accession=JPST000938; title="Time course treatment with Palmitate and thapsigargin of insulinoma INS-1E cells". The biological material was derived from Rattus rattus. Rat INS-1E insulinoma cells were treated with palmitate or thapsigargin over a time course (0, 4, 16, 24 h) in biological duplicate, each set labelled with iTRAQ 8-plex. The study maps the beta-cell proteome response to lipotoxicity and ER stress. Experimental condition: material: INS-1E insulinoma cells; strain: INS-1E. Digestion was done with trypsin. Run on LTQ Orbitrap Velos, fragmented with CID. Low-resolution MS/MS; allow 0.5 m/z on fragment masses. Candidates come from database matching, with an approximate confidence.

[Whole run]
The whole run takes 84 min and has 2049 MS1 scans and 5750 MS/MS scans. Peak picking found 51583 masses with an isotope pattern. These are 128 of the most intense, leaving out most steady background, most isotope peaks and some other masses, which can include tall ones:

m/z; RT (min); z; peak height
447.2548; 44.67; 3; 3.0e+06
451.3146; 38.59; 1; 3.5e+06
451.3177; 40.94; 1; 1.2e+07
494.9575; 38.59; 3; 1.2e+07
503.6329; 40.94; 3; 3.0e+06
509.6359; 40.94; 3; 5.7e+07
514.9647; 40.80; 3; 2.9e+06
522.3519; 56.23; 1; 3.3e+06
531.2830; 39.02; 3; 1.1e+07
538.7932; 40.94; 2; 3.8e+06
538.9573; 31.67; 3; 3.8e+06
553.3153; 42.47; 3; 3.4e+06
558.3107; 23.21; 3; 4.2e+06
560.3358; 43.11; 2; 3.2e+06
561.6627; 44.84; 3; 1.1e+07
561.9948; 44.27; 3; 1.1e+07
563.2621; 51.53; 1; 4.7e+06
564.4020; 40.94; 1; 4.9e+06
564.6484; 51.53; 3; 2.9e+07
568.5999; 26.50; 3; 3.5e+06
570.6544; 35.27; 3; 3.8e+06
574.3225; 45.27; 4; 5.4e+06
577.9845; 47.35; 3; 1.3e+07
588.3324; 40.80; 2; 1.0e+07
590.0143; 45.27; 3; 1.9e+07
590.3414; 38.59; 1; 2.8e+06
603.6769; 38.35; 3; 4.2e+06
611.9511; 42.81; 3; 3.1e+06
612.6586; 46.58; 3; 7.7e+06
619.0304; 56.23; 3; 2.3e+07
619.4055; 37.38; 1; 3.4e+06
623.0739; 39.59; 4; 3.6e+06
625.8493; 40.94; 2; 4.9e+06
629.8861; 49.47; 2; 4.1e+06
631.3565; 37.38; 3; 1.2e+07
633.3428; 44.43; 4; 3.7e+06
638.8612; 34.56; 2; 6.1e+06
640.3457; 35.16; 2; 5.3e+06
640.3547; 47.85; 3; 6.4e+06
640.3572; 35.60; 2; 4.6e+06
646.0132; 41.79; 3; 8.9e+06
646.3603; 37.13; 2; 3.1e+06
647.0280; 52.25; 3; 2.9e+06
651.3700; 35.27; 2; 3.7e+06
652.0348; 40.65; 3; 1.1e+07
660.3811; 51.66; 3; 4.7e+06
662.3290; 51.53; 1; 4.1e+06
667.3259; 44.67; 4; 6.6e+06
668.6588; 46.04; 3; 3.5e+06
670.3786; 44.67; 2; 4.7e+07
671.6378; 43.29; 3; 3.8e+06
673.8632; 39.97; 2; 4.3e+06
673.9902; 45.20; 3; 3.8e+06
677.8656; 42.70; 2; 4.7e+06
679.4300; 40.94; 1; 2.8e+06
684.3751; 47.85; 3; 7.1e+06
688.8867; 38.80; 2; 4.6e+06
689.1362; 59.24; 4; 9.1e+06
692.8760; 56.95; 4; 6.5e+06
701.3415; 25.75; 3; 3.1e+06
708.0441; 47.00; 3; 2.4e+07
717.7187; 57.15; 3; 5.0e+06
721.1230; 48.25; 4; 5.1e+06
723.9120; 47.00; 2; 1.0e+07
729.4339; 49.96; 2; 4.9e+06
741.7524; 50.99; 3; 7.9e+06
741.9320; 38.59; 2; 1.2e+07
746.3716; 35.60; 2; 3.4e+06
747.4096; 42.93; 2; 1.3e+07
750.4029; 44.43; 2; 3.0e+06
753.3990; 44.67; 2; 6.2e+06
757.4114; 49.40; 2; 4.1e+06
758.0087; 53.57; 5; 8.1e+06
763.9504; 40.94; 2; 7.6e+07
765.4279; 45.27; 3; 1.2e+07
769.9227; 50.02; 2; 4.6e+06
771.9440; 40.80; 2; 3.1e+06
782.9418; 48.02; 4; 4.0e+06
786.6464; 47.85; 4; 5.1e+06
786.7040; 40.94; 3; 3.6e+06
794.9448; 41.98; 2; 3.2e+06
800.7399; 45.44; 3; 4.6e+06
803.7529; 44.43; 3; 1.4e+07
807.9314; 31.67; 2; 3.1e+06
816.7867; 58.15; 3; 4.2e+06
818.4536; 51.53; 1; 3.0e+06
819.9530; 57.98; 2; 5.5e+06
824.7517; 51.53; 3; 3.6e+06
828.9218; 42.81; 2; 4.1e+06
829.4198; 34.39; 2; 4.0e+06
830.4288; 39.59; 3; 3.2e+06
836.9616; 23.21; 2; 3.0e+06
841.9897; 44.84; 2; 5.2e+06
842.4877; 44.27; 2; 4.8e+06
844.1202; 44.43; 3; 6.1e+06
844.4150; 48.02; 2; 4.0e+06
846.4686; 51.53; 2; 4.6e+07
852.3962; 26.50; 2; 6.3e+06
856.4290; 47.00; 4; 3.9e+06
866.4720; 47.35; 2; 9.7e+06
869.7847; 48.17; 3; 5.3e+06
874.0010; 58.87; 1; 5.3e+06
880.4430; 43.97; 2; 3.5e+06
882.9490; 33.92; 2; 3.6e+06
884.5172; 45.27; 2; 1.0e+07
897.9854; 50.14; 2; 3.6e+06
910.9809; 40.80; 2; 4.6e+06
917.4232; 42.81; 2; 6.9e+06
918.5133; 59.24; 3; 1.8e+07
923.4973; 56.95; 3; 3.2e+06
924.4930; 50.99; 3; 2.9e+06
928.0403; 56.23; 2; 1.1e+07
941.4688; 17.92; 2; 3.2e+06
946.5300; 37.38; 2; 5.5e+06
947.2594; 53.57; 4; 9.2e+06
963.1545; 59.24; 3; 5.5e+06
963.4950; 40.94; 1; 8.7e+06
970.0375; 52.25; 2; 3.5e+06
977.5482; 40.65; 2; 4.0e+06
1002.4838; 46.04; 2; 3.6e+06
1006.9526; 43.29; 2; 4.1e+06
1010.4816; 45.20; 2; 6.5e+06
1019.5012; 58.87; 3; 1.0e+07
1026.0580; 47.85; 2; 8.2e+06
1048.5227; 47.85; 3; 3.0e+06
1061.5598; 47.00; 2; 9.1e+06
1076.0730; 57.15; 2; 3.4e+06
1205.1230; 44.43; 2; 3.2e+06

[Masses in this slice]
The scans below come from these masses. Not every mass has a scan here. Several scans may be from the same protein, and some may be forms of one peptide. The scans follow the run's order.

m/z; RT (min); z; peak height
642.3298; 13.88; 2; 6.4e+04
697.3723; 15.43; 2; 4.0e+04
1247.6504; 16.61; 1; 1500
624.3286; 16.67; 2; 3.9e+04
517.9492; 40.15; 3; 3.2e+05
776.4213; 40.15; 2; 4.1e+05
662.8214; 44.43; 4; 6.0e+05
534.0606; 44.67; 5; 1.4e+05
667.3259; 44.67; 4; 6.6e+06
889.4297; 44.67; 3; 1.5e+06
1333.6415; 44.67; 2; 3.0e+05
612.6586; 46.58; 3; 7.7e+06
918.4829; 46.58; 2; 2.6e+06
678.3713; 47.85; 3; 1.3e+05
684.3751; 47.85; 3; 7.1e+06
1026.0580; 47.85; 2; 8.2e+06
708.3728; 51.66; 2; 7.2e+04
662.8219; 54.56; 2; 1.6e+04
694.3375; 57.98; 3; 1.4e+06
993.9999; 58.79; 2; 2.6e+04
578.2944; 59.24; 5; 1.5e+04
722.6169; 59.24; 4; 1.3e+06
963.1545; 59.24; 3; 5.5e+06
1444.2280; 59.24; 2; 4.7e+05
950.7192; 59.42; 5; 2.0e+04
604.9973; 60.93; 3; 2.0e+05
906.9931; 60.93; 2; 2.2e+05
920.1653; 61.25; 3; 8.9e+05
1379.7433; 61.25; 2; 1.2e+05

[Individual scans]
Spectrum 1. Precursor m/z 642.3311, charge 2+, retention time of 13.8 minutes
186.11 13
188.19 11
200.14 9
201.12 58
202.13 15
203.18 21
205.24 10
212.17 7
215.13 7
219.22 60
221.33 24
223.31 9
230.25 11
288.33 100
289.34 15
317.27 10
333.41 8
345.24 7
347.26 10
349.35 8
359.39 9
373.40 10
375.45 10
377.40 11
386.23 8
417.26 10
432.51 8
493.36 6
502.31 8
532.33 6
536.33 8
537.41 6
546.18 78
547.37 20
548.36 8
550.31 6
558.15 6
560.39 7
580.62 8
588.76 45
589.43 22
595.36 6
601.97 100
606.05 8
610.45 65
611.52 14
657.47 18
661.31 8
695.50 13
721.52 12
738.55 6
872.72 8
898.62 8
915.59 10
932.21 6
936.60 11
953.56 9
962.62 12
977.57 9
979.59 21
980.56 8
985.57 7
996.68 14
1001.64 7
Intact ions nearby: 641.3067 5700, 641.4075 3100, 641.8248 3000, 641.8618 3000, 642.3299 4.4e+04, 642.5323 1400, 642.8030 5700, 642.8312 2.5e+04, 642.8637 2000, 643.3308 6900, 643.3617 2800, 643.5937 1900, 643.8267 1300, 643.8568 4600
Interpreted peaks:
mz,ion
288.33,y2
373.40,y6^2+
417.26,y3
546.18,y4
547.37,y4 isotope
610.45,b3
611.52,b3 isotope
657.47,y5-NH3
721.52,b4-NH3
738.55,b4
979.59,b6-NH3
980.56,b6-NH3 isotope
996.68,b6
Putative IDs: {"[iTRAQ8plex]-SM[Oxidation]AQEEIR": "very likely, 95%"}
Protein: ATP-binding cassette sub-family A member 2 (Abca2, Q9ESR9, Rattus norvegicus)

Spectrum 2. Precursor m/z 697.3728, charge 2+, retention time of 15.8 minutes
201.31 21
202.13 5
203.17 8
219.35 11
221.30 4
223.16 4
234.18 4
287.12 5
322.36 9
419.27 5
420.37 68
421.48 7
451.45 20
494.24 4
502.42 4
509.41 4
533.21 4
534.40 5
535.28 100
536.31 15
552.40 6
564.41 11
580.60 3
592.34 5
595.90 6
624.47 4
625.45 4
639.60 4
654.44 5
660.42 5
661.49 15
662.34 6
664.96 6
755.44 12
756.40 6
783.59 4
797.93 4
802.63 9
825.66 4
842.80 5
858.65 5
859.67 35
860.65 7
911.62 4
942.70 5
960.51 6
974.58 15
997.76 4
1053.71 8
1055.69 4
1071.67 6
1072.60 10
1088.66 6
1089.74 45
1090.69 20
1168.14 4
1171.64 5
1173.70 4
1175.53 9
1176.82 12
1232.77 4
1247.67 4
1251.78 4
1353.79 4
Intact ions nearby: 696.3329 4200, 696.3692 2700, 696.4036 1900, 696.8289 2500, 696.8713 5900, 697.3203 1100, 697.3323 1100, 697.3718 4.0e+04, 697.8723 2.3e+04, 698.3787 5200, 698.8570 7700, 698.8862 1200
Interpreted peaks:
mz,ion
420.37,b1
421.48,b1 isotope
451.45,y1
534.40,y2-H2O
535.28,b2
536.31,b2 isotope
552.40,y2
564.41,a3
592.34,b3
639.60,y3
755.44,b4
756.40,b4 isotope
802.63,y4
859.67,y5
860.65,y5 isotope
974.58,y6
Putative IDs: {"[iTRAQ8plex]-DDGYSTK[iTRAQ8plex]": "near certain, 99%"}
Protein: RNA-binding motif protein, X chromosome (Rbmx, Q4V898, Rattus norvegicus) (or a close relative)

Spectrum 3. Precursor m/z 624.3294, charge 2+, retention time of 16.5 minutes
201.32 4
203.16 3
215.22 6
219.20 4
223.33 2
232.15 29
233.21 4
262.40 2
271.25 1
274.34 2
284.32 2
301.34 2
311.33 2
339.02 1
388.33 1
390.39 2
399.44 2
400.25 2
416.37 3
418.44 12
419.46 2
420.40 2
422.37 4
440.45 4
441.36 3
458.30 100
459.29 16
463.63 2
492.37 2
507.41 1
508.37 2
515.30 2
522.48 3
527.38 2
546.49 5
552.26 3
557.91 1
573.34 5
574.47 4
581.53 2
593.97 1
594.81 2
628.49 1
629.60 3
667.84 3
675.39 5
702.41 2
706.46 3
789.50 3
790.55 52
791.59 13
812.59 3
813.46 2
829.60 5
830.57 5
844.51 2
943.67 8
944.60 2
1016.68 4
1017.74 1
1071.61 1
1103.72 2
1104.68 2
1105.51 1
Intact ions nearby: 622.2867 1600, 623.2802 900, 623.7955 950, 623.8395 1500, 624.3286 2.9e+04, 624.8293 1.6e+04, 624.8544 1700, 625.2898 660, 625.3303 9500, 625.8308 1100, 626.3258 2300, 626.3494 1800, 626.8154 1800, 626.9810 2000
Interpreted peaks:
mz,ion
215.22,y2-NH3
232.15,y2
390.39,a1
418.44,b1
419.46,b1 isotope
440.45,y4-H2O
458.30,y4
459.29,y4 isotope
546.49,b2
573.34,y5
675.39,b3
702.41,y6
790.55,b4
791.59,b4 isotope
812.59,y7-H2O
830.57,y7
1016.68,b6
1017.74,b6 isotope
Putative IDs: {"[iTRAQ8plex]-LQEDPEGR": "near certain, 99%"}
Protein: Transcription termination factor 1 (Ttf1, D4A1Z7, Rattus norvegicus)

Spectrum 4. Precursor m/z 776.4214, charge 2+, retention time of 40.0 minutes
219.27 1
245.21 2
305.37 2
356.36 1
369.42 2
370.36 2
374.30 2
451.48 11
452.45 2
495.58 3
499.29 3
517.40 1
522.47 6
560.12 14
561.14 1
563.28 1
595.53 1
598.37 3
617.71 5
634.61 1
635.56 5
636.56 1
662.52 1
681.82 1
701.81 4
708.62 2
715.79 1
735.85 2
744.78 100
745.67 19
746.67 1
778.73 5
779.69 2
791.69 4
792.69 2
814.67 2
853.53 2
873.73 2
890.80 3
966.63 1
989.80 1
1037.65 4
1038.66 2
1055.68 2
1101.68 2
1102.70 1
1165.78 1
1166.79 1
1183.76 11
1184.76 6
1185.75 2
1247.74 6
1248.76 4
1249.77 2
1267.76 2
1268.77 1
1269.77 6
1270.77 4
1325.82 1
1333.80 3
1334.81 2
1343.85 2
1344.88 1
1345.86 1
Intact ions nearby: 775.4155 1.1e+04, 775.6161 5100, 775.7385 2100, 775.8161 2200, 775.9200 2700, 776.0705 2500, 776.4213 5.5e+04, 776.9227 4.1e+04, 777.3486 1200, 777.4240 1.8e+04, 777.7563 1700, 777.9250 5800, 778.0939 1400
Interpreted peaks:
mz,ion
451.48,y1
452.45,y1 isotope
495.58,y6^2+
522.47,y2
560.12,y7^2+
635.56,y3
636.56,y3 isotope
791.69,y4
792.69,y4 isotope
890.80,y5
1101.68,b9
1102.70,b9 isotope
Putative IDs: {"[Acetyl]-M[Oxidation]EDEVVRIAK[iTRAQ8plex]": "near certain, 99%"}
Protein: Transcription elongation factor A protein 1 (Tcea1, Q4KLL0, Rattus norvegicus)

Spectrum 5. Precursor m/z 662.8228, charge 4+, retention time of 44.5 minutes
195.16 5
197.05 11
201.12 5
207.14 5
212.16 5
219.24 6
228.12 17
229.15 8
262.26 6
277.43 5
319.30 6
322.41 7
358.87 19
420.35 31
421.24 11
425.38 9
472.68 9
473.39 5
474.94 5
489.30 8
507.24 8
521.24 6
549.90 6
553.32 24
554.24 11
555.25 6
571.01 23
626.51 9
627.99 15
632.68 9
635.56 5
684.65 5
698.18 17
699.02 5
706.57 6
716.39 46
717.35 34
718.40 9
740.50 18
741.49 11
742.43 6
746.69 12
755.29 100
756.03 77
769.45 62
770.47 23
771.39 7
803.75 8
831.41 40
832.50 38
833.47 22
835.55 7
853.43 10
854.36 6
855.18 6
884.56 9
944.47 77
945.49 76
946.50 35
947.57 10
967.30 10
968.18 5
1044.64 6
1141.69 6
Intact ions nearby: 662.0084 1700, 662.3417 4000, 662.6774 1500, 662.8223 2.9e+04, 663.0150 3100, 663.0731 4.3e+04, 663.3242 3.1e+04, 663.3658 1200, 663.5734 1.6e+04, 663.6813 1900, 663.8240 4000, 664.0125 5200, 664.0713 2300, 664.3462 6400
Interpreted peaks:
mz,ion
262.26,y2
277.43,y5^2+
319.30,y3
358.87,y6^2+
420.35,b1
421.24,b1 isotope
489.30,b2-H2O
507.24,b2
553.32,y5
554.24,y5 isotope
571.01,y10^2+
627.99,y11^2+
684.65,y12^2+
698.18,b10^2+
716.39,y6
755.29,b11^2+
769.45,b4
770.47,b4 isotope
803.75,b12^2+
831.41,y7
884.56,b5
944.47,y8
967.30,b15^2+
Putative IDs: {"[iTRAQ8plex]-DSFDDRGPSLNPVLDYD[Dehydrated]HGSR": "likely, 70%", "[iTRAQ8plex]-DSFDDRGPSLNPVLDYDHGS[Dehydrated]R": "long shot, 10%"}
Protein: Matrin-3 (Matr3, P43244, Rattus norvegicus)

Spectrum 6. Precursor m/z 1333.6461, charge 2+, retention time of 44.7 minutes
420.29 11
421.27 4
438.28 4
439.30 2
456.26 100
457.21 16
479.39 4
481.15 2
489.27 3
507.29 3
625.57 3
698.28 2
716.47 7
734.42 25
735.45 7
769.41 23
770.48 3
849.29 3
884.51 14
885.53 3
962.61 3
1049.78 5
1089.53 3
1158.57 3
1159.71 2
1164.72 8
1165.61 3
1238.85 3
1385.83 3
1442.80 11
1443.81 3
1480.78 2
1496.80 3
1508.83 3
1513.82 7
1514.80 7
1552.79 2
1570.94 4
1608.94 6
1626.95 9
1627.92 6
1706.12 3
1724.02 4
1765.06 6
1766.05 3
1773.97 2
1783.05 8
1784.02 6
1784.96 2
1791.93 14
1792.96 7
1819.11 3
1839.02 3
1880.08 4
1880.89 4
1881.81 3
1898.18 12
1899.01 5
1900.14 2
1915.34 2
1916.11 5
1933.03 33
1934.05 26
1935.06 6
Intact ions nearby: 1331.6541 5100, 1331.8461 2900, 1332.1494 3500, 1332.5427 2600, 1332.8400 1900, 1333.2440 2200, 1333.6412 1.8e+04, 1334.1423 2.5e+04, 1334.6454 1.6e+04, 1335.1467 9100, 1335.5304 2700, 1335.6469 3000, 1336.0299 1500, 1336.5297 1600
Interpreted peaks:
mz,ion
420.29,b1
421.27,b1 isotope
438.28,y4-H2O
456.26,y4
457.21,y4 isotope
479.39,a2
489.27,b2-H2O
507.29,b2
716.47,y6-H2O
734.42,y6
735.45,y6 isotope
769.41,b4
770.48,b4 isotope
849.29,y7
884.51,b5
885.53,b5 isotope
962.61,y8
1158.57,y10
1159.71,y10 isotope
1385.83,y12
1480.78,a11
1508.83,b11
1552.79,y14-NH3
1608.94,y15-H2O
1626.95,y15
1627.92,y15 isotope
1765.06,y16-H2O
1766.05,y16-H2O isotope
1783.05,y16
1784.02,y16 isotope
1880.08,y17-H2O
1898.18,y17
1899.01,y17 isotope
1916.11,b15-NH3
1933.03,b15
1934.05,b15 isotope
Putative IDs: {"[iTRAQ8plex]-DSFDDRGPSLNPVLDYDHGSR": "near certain, 99%"}
Protein: Matrin-3 (Matr3, P43244, Rattus norvegicus)

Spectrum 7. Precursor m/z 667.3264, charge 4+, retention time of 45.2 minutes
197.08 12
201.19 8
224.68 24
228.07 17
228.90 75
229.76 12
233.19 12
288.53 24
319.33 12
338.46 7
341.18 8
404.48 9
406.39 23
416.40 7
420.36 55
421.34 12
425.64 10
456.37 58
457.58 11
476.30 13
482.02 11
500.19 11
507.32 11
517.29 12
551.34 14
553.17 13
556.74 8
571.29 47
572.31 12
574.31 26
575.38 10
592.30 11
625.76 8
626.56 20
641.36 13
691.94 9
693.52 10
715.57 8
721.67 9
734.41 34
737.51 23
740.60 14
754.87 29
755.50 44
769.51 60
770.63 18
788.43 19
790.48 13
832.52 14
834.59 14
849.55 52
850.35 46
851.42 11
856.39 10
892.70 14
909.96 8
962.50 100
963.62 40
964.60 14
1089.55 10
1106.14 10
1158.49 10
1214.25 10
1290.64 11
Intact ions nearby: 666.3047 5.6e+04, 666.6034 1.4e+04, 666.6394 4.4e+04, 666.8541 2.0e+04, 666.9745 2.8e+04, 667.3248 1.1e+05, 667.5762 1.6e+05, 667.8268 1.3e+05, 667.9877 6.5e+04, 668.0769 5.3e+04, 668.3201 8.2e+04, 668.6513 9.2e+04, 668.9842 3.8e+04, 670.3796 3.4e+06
The same neutral mass as scan 6, at another charge and at about the same time. Recurring here: that scan's b1, b2, b4, y4, y6, y7 and y8.
Interpreted peaks:
mz,ion
228.90,y4^2+
319.33,y3
416.40,y7-H2O^2+
420.36,b1
421.34,b1 isotope
456.37,y4
482.02,y8^2+
507.32,b2
571.29,y5
572.31,y5 isotope
641.36,b9^2+
693.52,y12^2+
734.41,y6
754.87,b11^2+
769.51,b4
770.63,b4 isotope
849.55,y7
962.50,y8
963.62,y8 isotope
1106.14,b17^2+
Putative IDs: {"[iTRAQ8plex]-DSFDDRGPSLNPVLDYDHGSR": "near certain, 99%"}
Protein: Matrin-3 (Matr3, P43244, Rattus norvegicus)

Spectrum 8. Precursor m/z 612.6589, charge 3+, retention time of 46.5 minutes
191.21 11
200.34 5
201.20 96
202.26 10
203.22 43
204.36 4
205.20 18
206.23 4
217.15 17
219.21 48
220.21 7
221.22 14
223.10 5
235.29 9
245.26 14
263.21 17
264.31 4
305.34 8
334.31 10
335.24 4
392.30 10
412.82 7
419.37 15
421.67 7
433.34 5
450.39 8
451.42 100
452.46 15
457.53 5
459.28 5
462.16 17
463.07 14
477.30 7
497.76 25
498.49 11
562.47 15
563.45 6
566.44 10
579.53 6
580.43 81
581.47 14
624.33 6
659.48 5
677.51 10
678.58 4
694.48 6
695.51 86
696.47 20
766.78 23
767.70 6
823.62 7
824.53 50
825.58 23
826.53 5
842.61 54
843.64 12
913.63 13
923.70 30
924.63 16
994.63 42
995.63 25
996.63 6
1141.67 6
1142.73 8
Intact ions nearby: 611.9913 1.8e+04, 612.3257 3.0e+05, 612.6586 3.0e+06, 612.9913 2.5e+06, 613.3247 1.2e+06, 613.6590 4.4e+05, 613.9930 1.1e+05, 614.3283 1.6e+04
Interpreted peaks:
mz,ion
419.37,b1
433.34,y1-H2O
451.42,y1
452.46,y1 isotope
457.53,y5^2+
462.16,b5^2+
497.76,b6^2+ or y6-H2O^2+
566.44,b2
580.43,y2
581.47,y2 isotope
677.51,y3-H2O or b3-H2O
695.51,y3 or b3
824.53,b4
842.61,y4
843.64,y4 isotope
913.63,y5
923.70,b5
924.63,b5 isotope
994.63,b6
995.63,b6 isotope
Putative IDs: {"[iTRAQ8plex]-NFEEVAFDEK[iTRAQ8plex]": "near certain, 99%"}
Protein: Protein disulfide-isomerase (P4hb, P04785, Rattus norvegicus)

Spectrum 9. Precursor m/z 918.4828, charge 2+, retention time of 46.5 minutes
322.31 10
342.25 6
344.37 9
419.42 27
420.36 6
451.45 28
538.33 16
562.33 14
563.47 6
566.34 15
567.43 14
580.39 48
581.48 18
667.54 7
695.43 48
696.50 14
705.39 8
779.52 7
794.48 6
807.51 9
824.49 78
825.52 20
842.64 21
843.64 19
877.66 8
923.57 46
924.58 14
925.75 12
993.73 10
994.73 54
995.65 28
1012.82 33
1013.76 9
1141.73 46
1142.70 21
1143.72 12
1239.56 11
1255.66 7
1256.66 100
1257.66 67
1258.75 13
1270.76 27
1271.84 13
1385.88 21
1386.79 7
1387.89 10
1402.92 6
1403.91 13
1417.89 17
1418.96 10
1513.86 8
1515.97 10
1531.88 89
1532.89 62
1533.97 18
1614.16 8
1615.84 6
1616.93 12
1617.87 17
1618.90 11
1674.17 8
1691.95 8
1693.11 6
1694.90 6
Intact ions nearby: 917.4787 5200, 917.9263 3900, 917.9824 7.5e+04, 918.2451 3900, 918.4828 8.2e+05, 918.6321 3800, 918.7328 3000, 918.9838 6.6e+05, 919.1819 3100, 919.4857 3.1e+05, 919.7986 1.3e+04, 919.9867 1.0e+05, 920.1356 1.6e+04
The same neutral mass as scan 8, in a different charge state and at about the same time. The peaks in common include that scan's b1, b2, b4, b5, b6, y1, y2 and y4.
Interpreted peaks:
mz,ion
419.42,b1
420.36,b1 isotope
451.45,y1
538.33,a2
562.33,y2-H2O or y7-H2O^2+
566.34,b2
580.39,y2
581.48,y2 isotope
667.54,a3
695.43,y3 or b3
807.51,b4-NH3
824.49,b4
825.52,b4 isotope
842.64,y4
923.57,b5
924.58,b5 isotope
994.73,b6
995.65,b6 isotope
1012.82,y6
1013.76,y6 isotope
1141.73,y7
1142.70,y7 isotope
1239.56,b8-NH3
1256.66,b8
1257.66,b8 isotope
1270.76,y8
1271.84,y8 isotope
1385.88,b9
1386.79,b9 isotope
1417.89,y9
1418.96,y9 isotope
Putative IDs: {"[iTRAQ8plex]-NFEEVAFDEK[iTRAQ8plex]": "near certain, 99%"}
Protein: Protein disulfide-isomerase (P4hb, P04785, Rattus norvegicus)

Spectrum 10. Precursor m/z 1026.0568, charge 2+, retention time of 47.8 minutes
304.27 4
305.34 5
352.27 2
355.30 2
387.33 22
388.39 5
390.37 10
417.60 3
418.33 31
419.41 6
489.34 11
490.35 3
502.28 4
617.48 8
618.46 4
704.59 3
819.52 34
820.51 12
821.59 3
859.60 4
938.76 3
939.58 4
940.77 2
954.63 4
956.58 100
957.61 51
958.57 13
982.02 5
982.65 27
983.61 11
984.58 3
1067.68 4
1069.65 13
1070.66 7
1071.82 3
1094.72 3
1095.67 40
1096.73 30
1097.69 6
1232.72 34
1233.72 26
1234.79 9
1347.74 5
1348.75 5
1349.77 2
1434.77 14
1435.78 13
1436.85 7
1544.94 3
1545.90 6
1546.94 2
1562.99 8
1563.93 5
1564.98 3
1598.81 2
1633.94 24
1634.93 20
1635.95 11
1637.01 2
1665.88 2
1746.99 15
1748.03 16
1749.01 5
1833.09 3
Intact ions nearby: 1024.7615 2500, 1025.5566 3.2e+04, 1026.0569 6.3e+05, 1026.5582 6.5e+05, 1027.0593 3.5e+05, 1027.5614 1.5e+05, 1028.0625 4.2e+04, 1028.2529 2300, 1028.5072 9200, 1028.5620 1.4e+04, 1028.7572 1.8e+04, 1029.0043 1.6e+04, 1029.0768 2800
Interpreted peaks:
mz,ion
387.33,y3
388.39,y3 isotope
390.37,a1
418.33,b1
419.41,b1 isotope
489.34,b2
490.35,b2 isotope
502.28,y4
617.48,b3
618.46,b3 isotope
704.59,b4
819.52,b5
820.51,b5 isotope
859.60,y7
939.58,y8-NH3
940.77,y8-NH3 isotope
954.63,a6
956.58,y8
957.61,y8 isotope
982.65,b6
983.61,b6 isotope
1067.68,a7
1069.65,y9
1070.66,y9 isotope
1095.67,b7
1096.73,b7 isotope
1232.72,y10
1233.72,y10 isotope
1347.74,y11
1348.75,y11 isotope
1434.77,y12
1435.78,y12 isotope
1544.94,y13-H2O
1545.90,y13-NH3
1546.94,y13-NH3 isotope
1562.99,y13
1563.93,y13 isotope
1633.94,y14
1634.93,y14 isotope
1746.99,b13-NH3
1748.03,b13-NH3 isotope
Putative IDs: {"[iTRAQ8plex]-IAQSDYIPTQQDVLR": "near certain, 99%"}
Protein: Guanine nucleotide-binding protein G(i) subunit alpha-2 (Gnai2, P04897, Rattus norvegicus)

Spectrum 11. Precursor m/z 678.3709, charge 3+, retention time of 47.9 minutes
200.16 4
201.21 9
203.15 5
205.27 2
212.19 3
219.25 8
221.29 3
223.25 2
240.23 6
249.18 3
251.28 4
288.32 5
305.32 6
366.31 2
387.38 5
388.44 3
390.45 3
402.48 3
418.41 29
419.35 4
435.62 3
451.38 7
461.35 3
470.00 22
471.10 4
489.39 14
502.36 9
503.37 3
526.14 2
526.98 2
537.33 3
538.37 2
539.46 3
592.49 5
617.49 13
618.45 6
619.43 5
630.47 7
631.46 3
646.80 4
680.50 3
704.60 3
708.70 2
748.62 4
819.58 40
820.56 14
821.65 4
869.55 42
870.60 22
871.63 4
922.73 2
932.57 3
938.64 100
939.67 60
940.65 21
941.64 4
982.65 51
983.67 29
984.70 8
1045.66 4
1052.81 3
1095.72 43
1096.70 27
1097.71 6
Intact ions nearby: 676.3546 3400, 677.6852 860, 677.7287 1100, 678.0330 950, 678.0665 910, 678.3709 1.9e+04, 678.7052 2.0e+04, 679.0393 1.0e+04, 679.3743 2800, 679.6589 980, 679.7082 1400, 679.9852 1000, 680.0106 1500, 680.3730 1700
Relative to scan 10, the neutral mass is about 18.01 Da lighter. Recurring here: that scan's b2, b3, b4, b5, b6, b7, y3 and y4. Shifted by that mass: that scan's y8 to 938.64.
Interpreted peaks:
mz,ion
288.32,y2
387.38,y3
390.45,a1
418.41,b1
419.35,b1 isotope
470.00,y8^2+
489.39,b2
502.36,y4
503.37,y4 isotope
617.49,b3
618.45,b3 isotope
630.47,y5
631.46,y5 isotope
704.60,b4
819.58,b5
820.56,b5 isotope
938.64,y8
939.67,y8 isotope
982.65,b6
983.67,b6 isotope
1095.72,b7
1096.70,b7 isotope
Putative IDs: {"[iTRAQ8plex]-IAQSDYIPT[Dehydrated]QQDVLR": "very likely, 85%"}
Protein: Guanine nucleotide-binding protein G(i) subunit alpha-2 (Gnai2, P04897, Rattus norvegicus)

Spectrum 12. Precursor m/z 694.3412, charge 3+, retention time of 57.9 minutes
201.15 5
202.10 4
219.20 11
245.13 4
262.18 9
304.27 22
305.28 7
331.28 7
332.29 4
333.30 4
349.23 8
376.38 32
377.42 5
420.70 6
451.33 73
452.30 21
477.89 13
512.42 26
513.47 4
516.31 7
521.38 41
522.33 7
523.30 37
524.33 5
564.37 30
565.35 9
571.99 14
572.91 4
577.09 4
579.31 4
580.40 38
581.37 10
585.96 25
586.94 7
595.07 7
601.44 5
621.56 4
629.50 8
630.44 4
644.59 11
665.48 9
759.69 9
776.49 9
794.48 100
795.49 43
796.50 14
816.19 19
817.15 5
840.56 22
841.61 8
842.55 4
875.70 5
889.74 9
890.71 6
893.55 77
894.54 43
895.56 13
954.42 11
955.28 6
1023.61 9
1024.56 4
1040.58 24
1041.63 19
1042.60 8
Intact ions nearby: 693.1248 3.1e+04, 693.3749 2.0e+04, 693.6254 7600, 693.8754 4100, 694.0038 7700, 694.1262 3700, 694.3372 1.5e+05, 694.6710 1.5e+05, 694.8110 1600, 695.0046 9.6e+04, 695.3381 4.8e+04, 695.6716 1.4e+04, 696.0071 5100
Interpreted peaks: none
Putative IDs: no confident match

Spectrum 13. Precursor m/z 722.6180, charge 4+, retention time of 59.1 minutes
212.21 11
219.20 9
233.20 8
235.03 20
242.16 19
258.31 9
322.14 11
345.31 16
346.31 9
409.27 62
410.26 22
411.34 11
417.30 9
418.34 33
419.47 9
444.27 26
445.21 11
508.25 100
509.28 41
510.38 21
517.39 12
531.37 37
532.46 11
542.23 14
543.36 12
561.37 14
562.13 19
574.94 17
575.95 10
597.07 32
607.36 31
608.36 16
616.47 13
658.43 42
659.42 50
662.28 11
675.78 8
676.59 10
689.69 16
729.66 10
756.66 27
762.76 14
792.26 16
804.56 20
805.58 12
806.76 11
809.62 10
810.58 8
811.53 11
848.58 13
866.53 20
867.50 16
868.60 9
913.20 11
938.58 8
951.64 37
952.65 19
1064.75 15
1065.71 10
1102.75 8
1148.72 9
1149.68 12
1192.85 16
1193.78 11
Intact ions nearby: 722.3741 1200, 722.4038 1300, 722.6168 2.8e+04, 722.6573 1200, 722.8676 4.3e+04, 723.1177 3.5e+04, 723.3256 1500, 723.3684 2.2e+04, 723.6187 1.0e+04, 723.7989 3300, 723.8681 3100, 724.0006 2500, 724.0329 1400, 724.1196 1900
Interpreted peaks:
mz,ion
322.14,y2
409.27,y3
410.26,y3 isotope
418.34,b1
419.47,b1 isotope
508.25,y4
509.28,y4 isotope
531.37,b2
532.46,b2 isotope
574.94,y11^2+
597.07,b9^2+
607.36,y5
608.36,y5 isotope
756.66,y14^2+
762.76,b12^2+
792.26,y15^2+
804.56,b5
805.58,b5 isotope
848.58,y16^2+
866.53,y8
951.64,b6
952.65,b6 isotope
1064.75,b7
1065.71,b7 isotope
1148.72,y11
1192.85,b9
1193.78,b9 isotope
Putative IDs: {"[iTRAQ8plex]-LISGEFIGALAM[Oxidation]SEPNAGSDVVSM[Oxidation]R": "near certain, 99%"}
Protein: Isovaleryl-CoA dehydrogenase, mitochondrial (Ivd, P12007, Rattus norvegicus)

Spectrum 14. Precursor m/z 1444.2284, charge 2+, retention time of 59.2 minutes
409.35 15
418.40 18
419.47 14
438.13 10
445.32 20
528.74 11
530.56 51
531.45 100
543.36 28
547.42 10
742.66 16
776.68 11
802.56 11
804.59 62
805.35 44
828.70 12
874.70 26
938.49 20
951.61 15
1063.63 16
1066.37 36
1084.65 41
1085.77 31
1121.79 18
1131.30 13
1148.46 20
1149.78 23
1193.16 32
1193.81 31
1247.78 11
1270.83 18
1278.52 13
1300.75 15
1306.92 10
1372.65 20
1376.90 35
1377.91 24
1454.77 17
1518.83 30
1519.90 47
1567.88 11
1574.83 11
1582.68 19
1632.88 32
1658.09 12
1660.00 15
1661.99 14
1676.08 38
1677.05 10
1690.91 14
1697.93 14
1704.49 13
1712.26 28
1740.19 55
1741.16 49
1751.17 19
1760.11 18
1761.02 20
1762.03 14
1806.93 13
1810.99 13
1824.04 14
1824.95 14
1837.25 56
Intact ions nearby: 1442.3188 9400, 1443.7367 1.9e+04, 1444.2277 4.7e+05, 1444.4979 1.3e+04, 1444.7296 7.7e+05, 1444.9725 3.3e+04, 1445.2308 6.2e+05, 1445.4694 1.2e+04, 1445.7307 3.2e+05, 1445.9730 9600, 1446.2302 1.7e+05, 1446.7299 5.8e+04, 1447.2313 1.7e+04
Same neutral mass as scan 13, at another charge and at about the same time. Shared peaks include scan 13's b1, b2, b5, b6, y3 and y11.
Interpreted peaks:
mz,ion
409.35,y3
418.40,b1
531.45,b2
776.68,a5
804.59,b5
951.61,b6
1121.79,b8
1148.46,y11
1376.90,b11
1377.91,b11 isotope
1582.68,y15
1740.19,b14
1741.16,b14 isotope
1806.93,y18-NH3
1824.04,y18
1824.95,y18 isotope
1837.25,b15
Putative IDs: {"[iTRAQ8plex]-LISGEFIGALAM[Oxidation]SEPNAGSDVVSM[Oxidation]R": "near certain, 99%"}
Protein: Isovaleryl-CoA dehydrogenase, mitochondrial (Ivd, P12007, Rattus norvegicus)

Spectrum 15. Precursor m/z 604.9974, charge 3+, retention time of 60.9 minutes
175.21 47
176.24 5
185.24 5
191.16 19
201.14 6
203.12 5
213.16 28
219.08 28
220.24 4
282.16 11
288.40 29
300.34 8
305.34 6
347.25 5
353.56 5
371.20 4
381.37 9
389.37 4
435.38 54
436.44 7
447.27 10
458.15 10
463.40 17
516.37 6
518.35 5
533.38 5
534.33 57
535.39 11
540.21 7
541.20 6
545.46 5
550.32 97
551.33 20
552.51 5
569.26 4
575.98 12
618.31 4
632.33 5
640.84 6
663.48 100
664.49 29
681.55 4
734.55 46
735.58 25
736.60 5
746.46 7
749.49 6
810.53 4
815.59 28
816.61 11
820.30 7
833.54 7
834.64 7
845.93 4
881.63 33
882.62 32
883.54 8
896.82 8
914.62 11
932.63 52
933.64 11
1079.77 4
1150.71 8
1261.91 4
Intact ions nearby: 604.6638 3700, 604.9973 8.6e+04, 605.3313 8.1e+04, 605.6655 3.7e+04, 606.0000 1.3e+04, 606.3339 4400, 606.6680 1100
Interpreted peaks:
mz,ion
175.21,y1
288.40,y2
435.38,y3
436.44,y3 isotope
463.40,b2
516.37,b3-H2O
533.38,y4-NH3
534.33,b3 or y9^2+
550.32,y4
551.33,y4 isotope
575.98,b9^2+
663.48,y5
664.49,y5 isotope
734.55,y6
735.58,y6 isotope
746.46,b5
815.59,b6-H2O
816.61,b6-H2O isotope
833.54,b6
881.63,y7
914.62,b7-H2O
932.63,b7
933.64,b7 isotope
1079.77,b8
1150.71,b9
Putative IDs: {"[iTRAQ8plex]-GTAPDSVFALDFLR": "near certain, 99%"}
Protein: Surfeit 6 (Surf6, Q5BJZ4, Rattus norvegicus)

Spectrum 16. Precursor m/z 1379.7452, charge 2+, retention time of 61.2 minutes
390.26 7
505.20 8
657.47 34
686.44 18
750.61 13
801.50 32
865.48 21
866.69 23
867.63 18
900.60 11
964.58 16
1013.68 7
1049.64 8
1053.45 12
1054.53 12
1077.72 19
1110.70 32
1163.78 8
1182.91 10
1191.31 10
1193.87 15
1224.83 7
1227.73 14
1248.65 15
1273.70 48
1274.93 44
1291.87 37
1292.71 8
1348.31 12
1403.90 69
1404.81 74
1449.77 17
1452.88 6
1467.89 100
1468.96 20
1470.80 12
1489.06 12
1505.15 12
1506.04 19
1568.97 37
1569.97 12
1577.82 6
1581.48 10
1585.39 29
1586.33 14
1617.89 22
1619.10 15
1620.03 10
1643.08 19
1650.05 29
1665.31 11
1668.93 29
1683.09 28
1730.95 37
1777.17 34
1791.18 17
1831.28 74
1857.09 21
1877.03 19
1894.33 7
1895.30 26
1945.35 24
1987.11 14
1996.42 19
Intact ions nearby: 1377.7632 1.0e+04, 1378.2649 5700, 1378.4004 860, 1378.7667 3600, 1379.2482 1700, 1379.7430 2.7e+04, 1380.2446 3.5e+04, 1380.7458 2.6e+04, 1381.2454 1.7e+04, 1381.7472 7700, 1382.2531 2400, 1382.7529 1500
Interpreted peaks:
mz,ion
505.20,b2-H2O
657.47,y6
750.61,b4
865.48,b5
964.58,b6
1049.64,a7
1077.72,b7
1110.70,y11
1273.70,b9-H2O
1291.87,b9
1292.71,b9 isotope
1449.77,y14-H2O
1467.89,y14
1468.96,y14 isotope
1568.97,y15
1569.97,y15 isotope
1857.09,b15-NH3
1894.33,y18
1987.11,b16
Putative IDs: {"[iTRAQ8plex]-AM[Oxidation]NLDVLLTPM[Oxidation]LGPALDLNTPGR": "very likely, 90%"}
Protein: Fatty-acid amide hydrolase 1 (Faah, P97612, Rattus norvegicus)

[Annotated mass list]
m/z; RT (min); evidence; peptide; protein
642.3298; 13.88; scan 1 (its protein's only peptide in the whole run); [iTRAQ8plex]-SM[Oxidation]AQEEIR; Abca2 (rests on one peptide)
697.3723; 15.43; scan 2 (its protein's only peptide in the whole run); [iTRAQ8plex]-DDGYSTK[iTRAQ8plex]; Rbmx (or a close relative) (rests on one peptide)
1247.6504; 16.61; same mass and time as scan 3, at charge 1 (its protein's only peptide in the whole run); [iTRAQ8plex]-LQEDPEGR; Ttf1 (rests on one peptide)
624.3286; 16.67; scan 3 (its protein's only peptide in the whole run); [iTRAQ8plex]-LQEDPEGR; Ttf1 (rests on one peptide)
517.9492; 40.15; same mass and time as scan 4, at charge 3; [Acetyl]-M[Oxidation]EDEVVRIAK[iTRAQ8plex]; Tcea1
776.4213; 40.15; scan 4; [Acetyl]-M[Oxidation]EDEVVRIAK[iTRAQ8plex]; Tcea1
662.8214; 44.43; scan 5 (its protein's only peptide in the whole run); [iTRAQ8plex]-DSFDDRGPSLNPVLDYD[Dehydrated]HGSR (site uncertain); Matr3 (rests on one peptide)
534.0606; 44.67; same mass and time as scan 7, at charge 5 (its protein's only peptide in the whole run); [iTRAQ8plex]-DSFDDRGPSLNPVLDYDHGSR; Matr3 (rests on one peptide)
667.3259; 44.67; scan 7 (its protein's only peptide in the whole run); [iTRAQ8plex]-DSFDDRGPSLNPVLDYDHGSR; Matr3 (rests on one peptide)
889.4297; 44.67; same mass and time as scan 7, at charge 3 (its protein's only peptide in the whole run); [iTRAQ8plex]-DSFDDRGPSLNPVLDYDHGSR; Matr3 (rests on one peptide)
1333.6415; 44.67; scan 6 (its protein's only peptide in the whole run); [iTRAQ8plex]-DSFDDRGPSLNPVLDYDHGSR; Matr3 (rests on one peptide)
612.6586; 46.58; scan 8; [iTRAQ8plex]-NFEEVAFDEK[iTRAQ8plex]; P4hb
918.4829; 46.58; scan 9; [iTRAQ8plex]-NFEEVAFDEK[iTRAQ8plex]; P4hb
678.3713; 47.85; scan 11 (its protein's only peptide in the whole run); [iTRAQ8plex]-IAQSDYIPT[Dehydrated]QQDVLR; Gnai2 (rests on one peptide)
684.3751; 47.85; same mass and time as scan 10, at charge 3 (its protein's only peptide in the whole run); [iTRAQ8plex]-IAQSDYIPTQQDVLR; Gnai2 (rests on one peptide)
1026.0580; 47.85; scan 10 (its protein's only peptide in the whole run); [iTRAQ8plex]-IAQSDYIPTQQDVLR; Gnai2 (rests on one peptide)
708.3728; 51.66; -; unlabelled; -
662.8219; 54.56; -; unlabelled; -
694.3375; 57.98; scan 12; unlabelled; -
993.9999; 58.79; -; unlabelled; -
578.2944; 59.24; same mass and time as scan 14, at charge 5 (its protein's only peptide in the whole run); [iTRAQ8plex]-LISGEFIGALAM[Oxidation]SEPNAGSDVVSM[Oxidation]R; Ivd (rests on one peptide)
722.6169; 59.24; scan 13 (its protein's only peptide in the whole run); [iTRAQ8plex]-LISGEFIGALAM[Oxidation]SEPNAGSDVVSM[Oxidation]R; Ivd (rests on one peptide)
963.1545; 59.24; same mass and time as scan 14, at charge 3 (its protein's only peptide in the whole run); [iTRAQ8plex]-LISGEFIGALAM[Oxidation]SEPNAGSDVVSM[Oxidation]R; Ivd (rests on one peptide)
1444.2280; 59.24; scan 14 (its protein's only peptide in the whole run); [iTRAQ8plex]-LISGEFIGALAM[Oxidation]SEPNAGSDVVSM[Oxidation]R; Ivd (rests on one peptide)
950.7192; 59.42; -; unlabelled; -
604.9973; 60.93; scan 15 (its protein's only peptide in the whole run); [iTRAQ8plex]-GTAPDSVFALDFLR; Surf6 (rests on one peptide)
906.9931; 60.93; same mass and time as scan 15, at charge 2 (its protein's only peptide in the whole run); [iTRAQ8plex]-GTAPDSVFALDFLR; Surf6 (rests on one peptide)
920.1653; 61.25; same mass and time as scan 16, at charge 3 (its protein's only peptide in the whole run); [iTRAQ8plex]-AM[Oxidation]NLDVLLTPM[Oxidation]LGPALDLNTPGR; Faah (rests on one peptide)
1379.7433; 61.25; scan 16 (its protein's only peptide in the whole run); [iTRAQ8plex]-AM[Oxidation]NLDVLLTPM[Oxidation]LGPALDLNTPGR; Faah (rests on one peptide)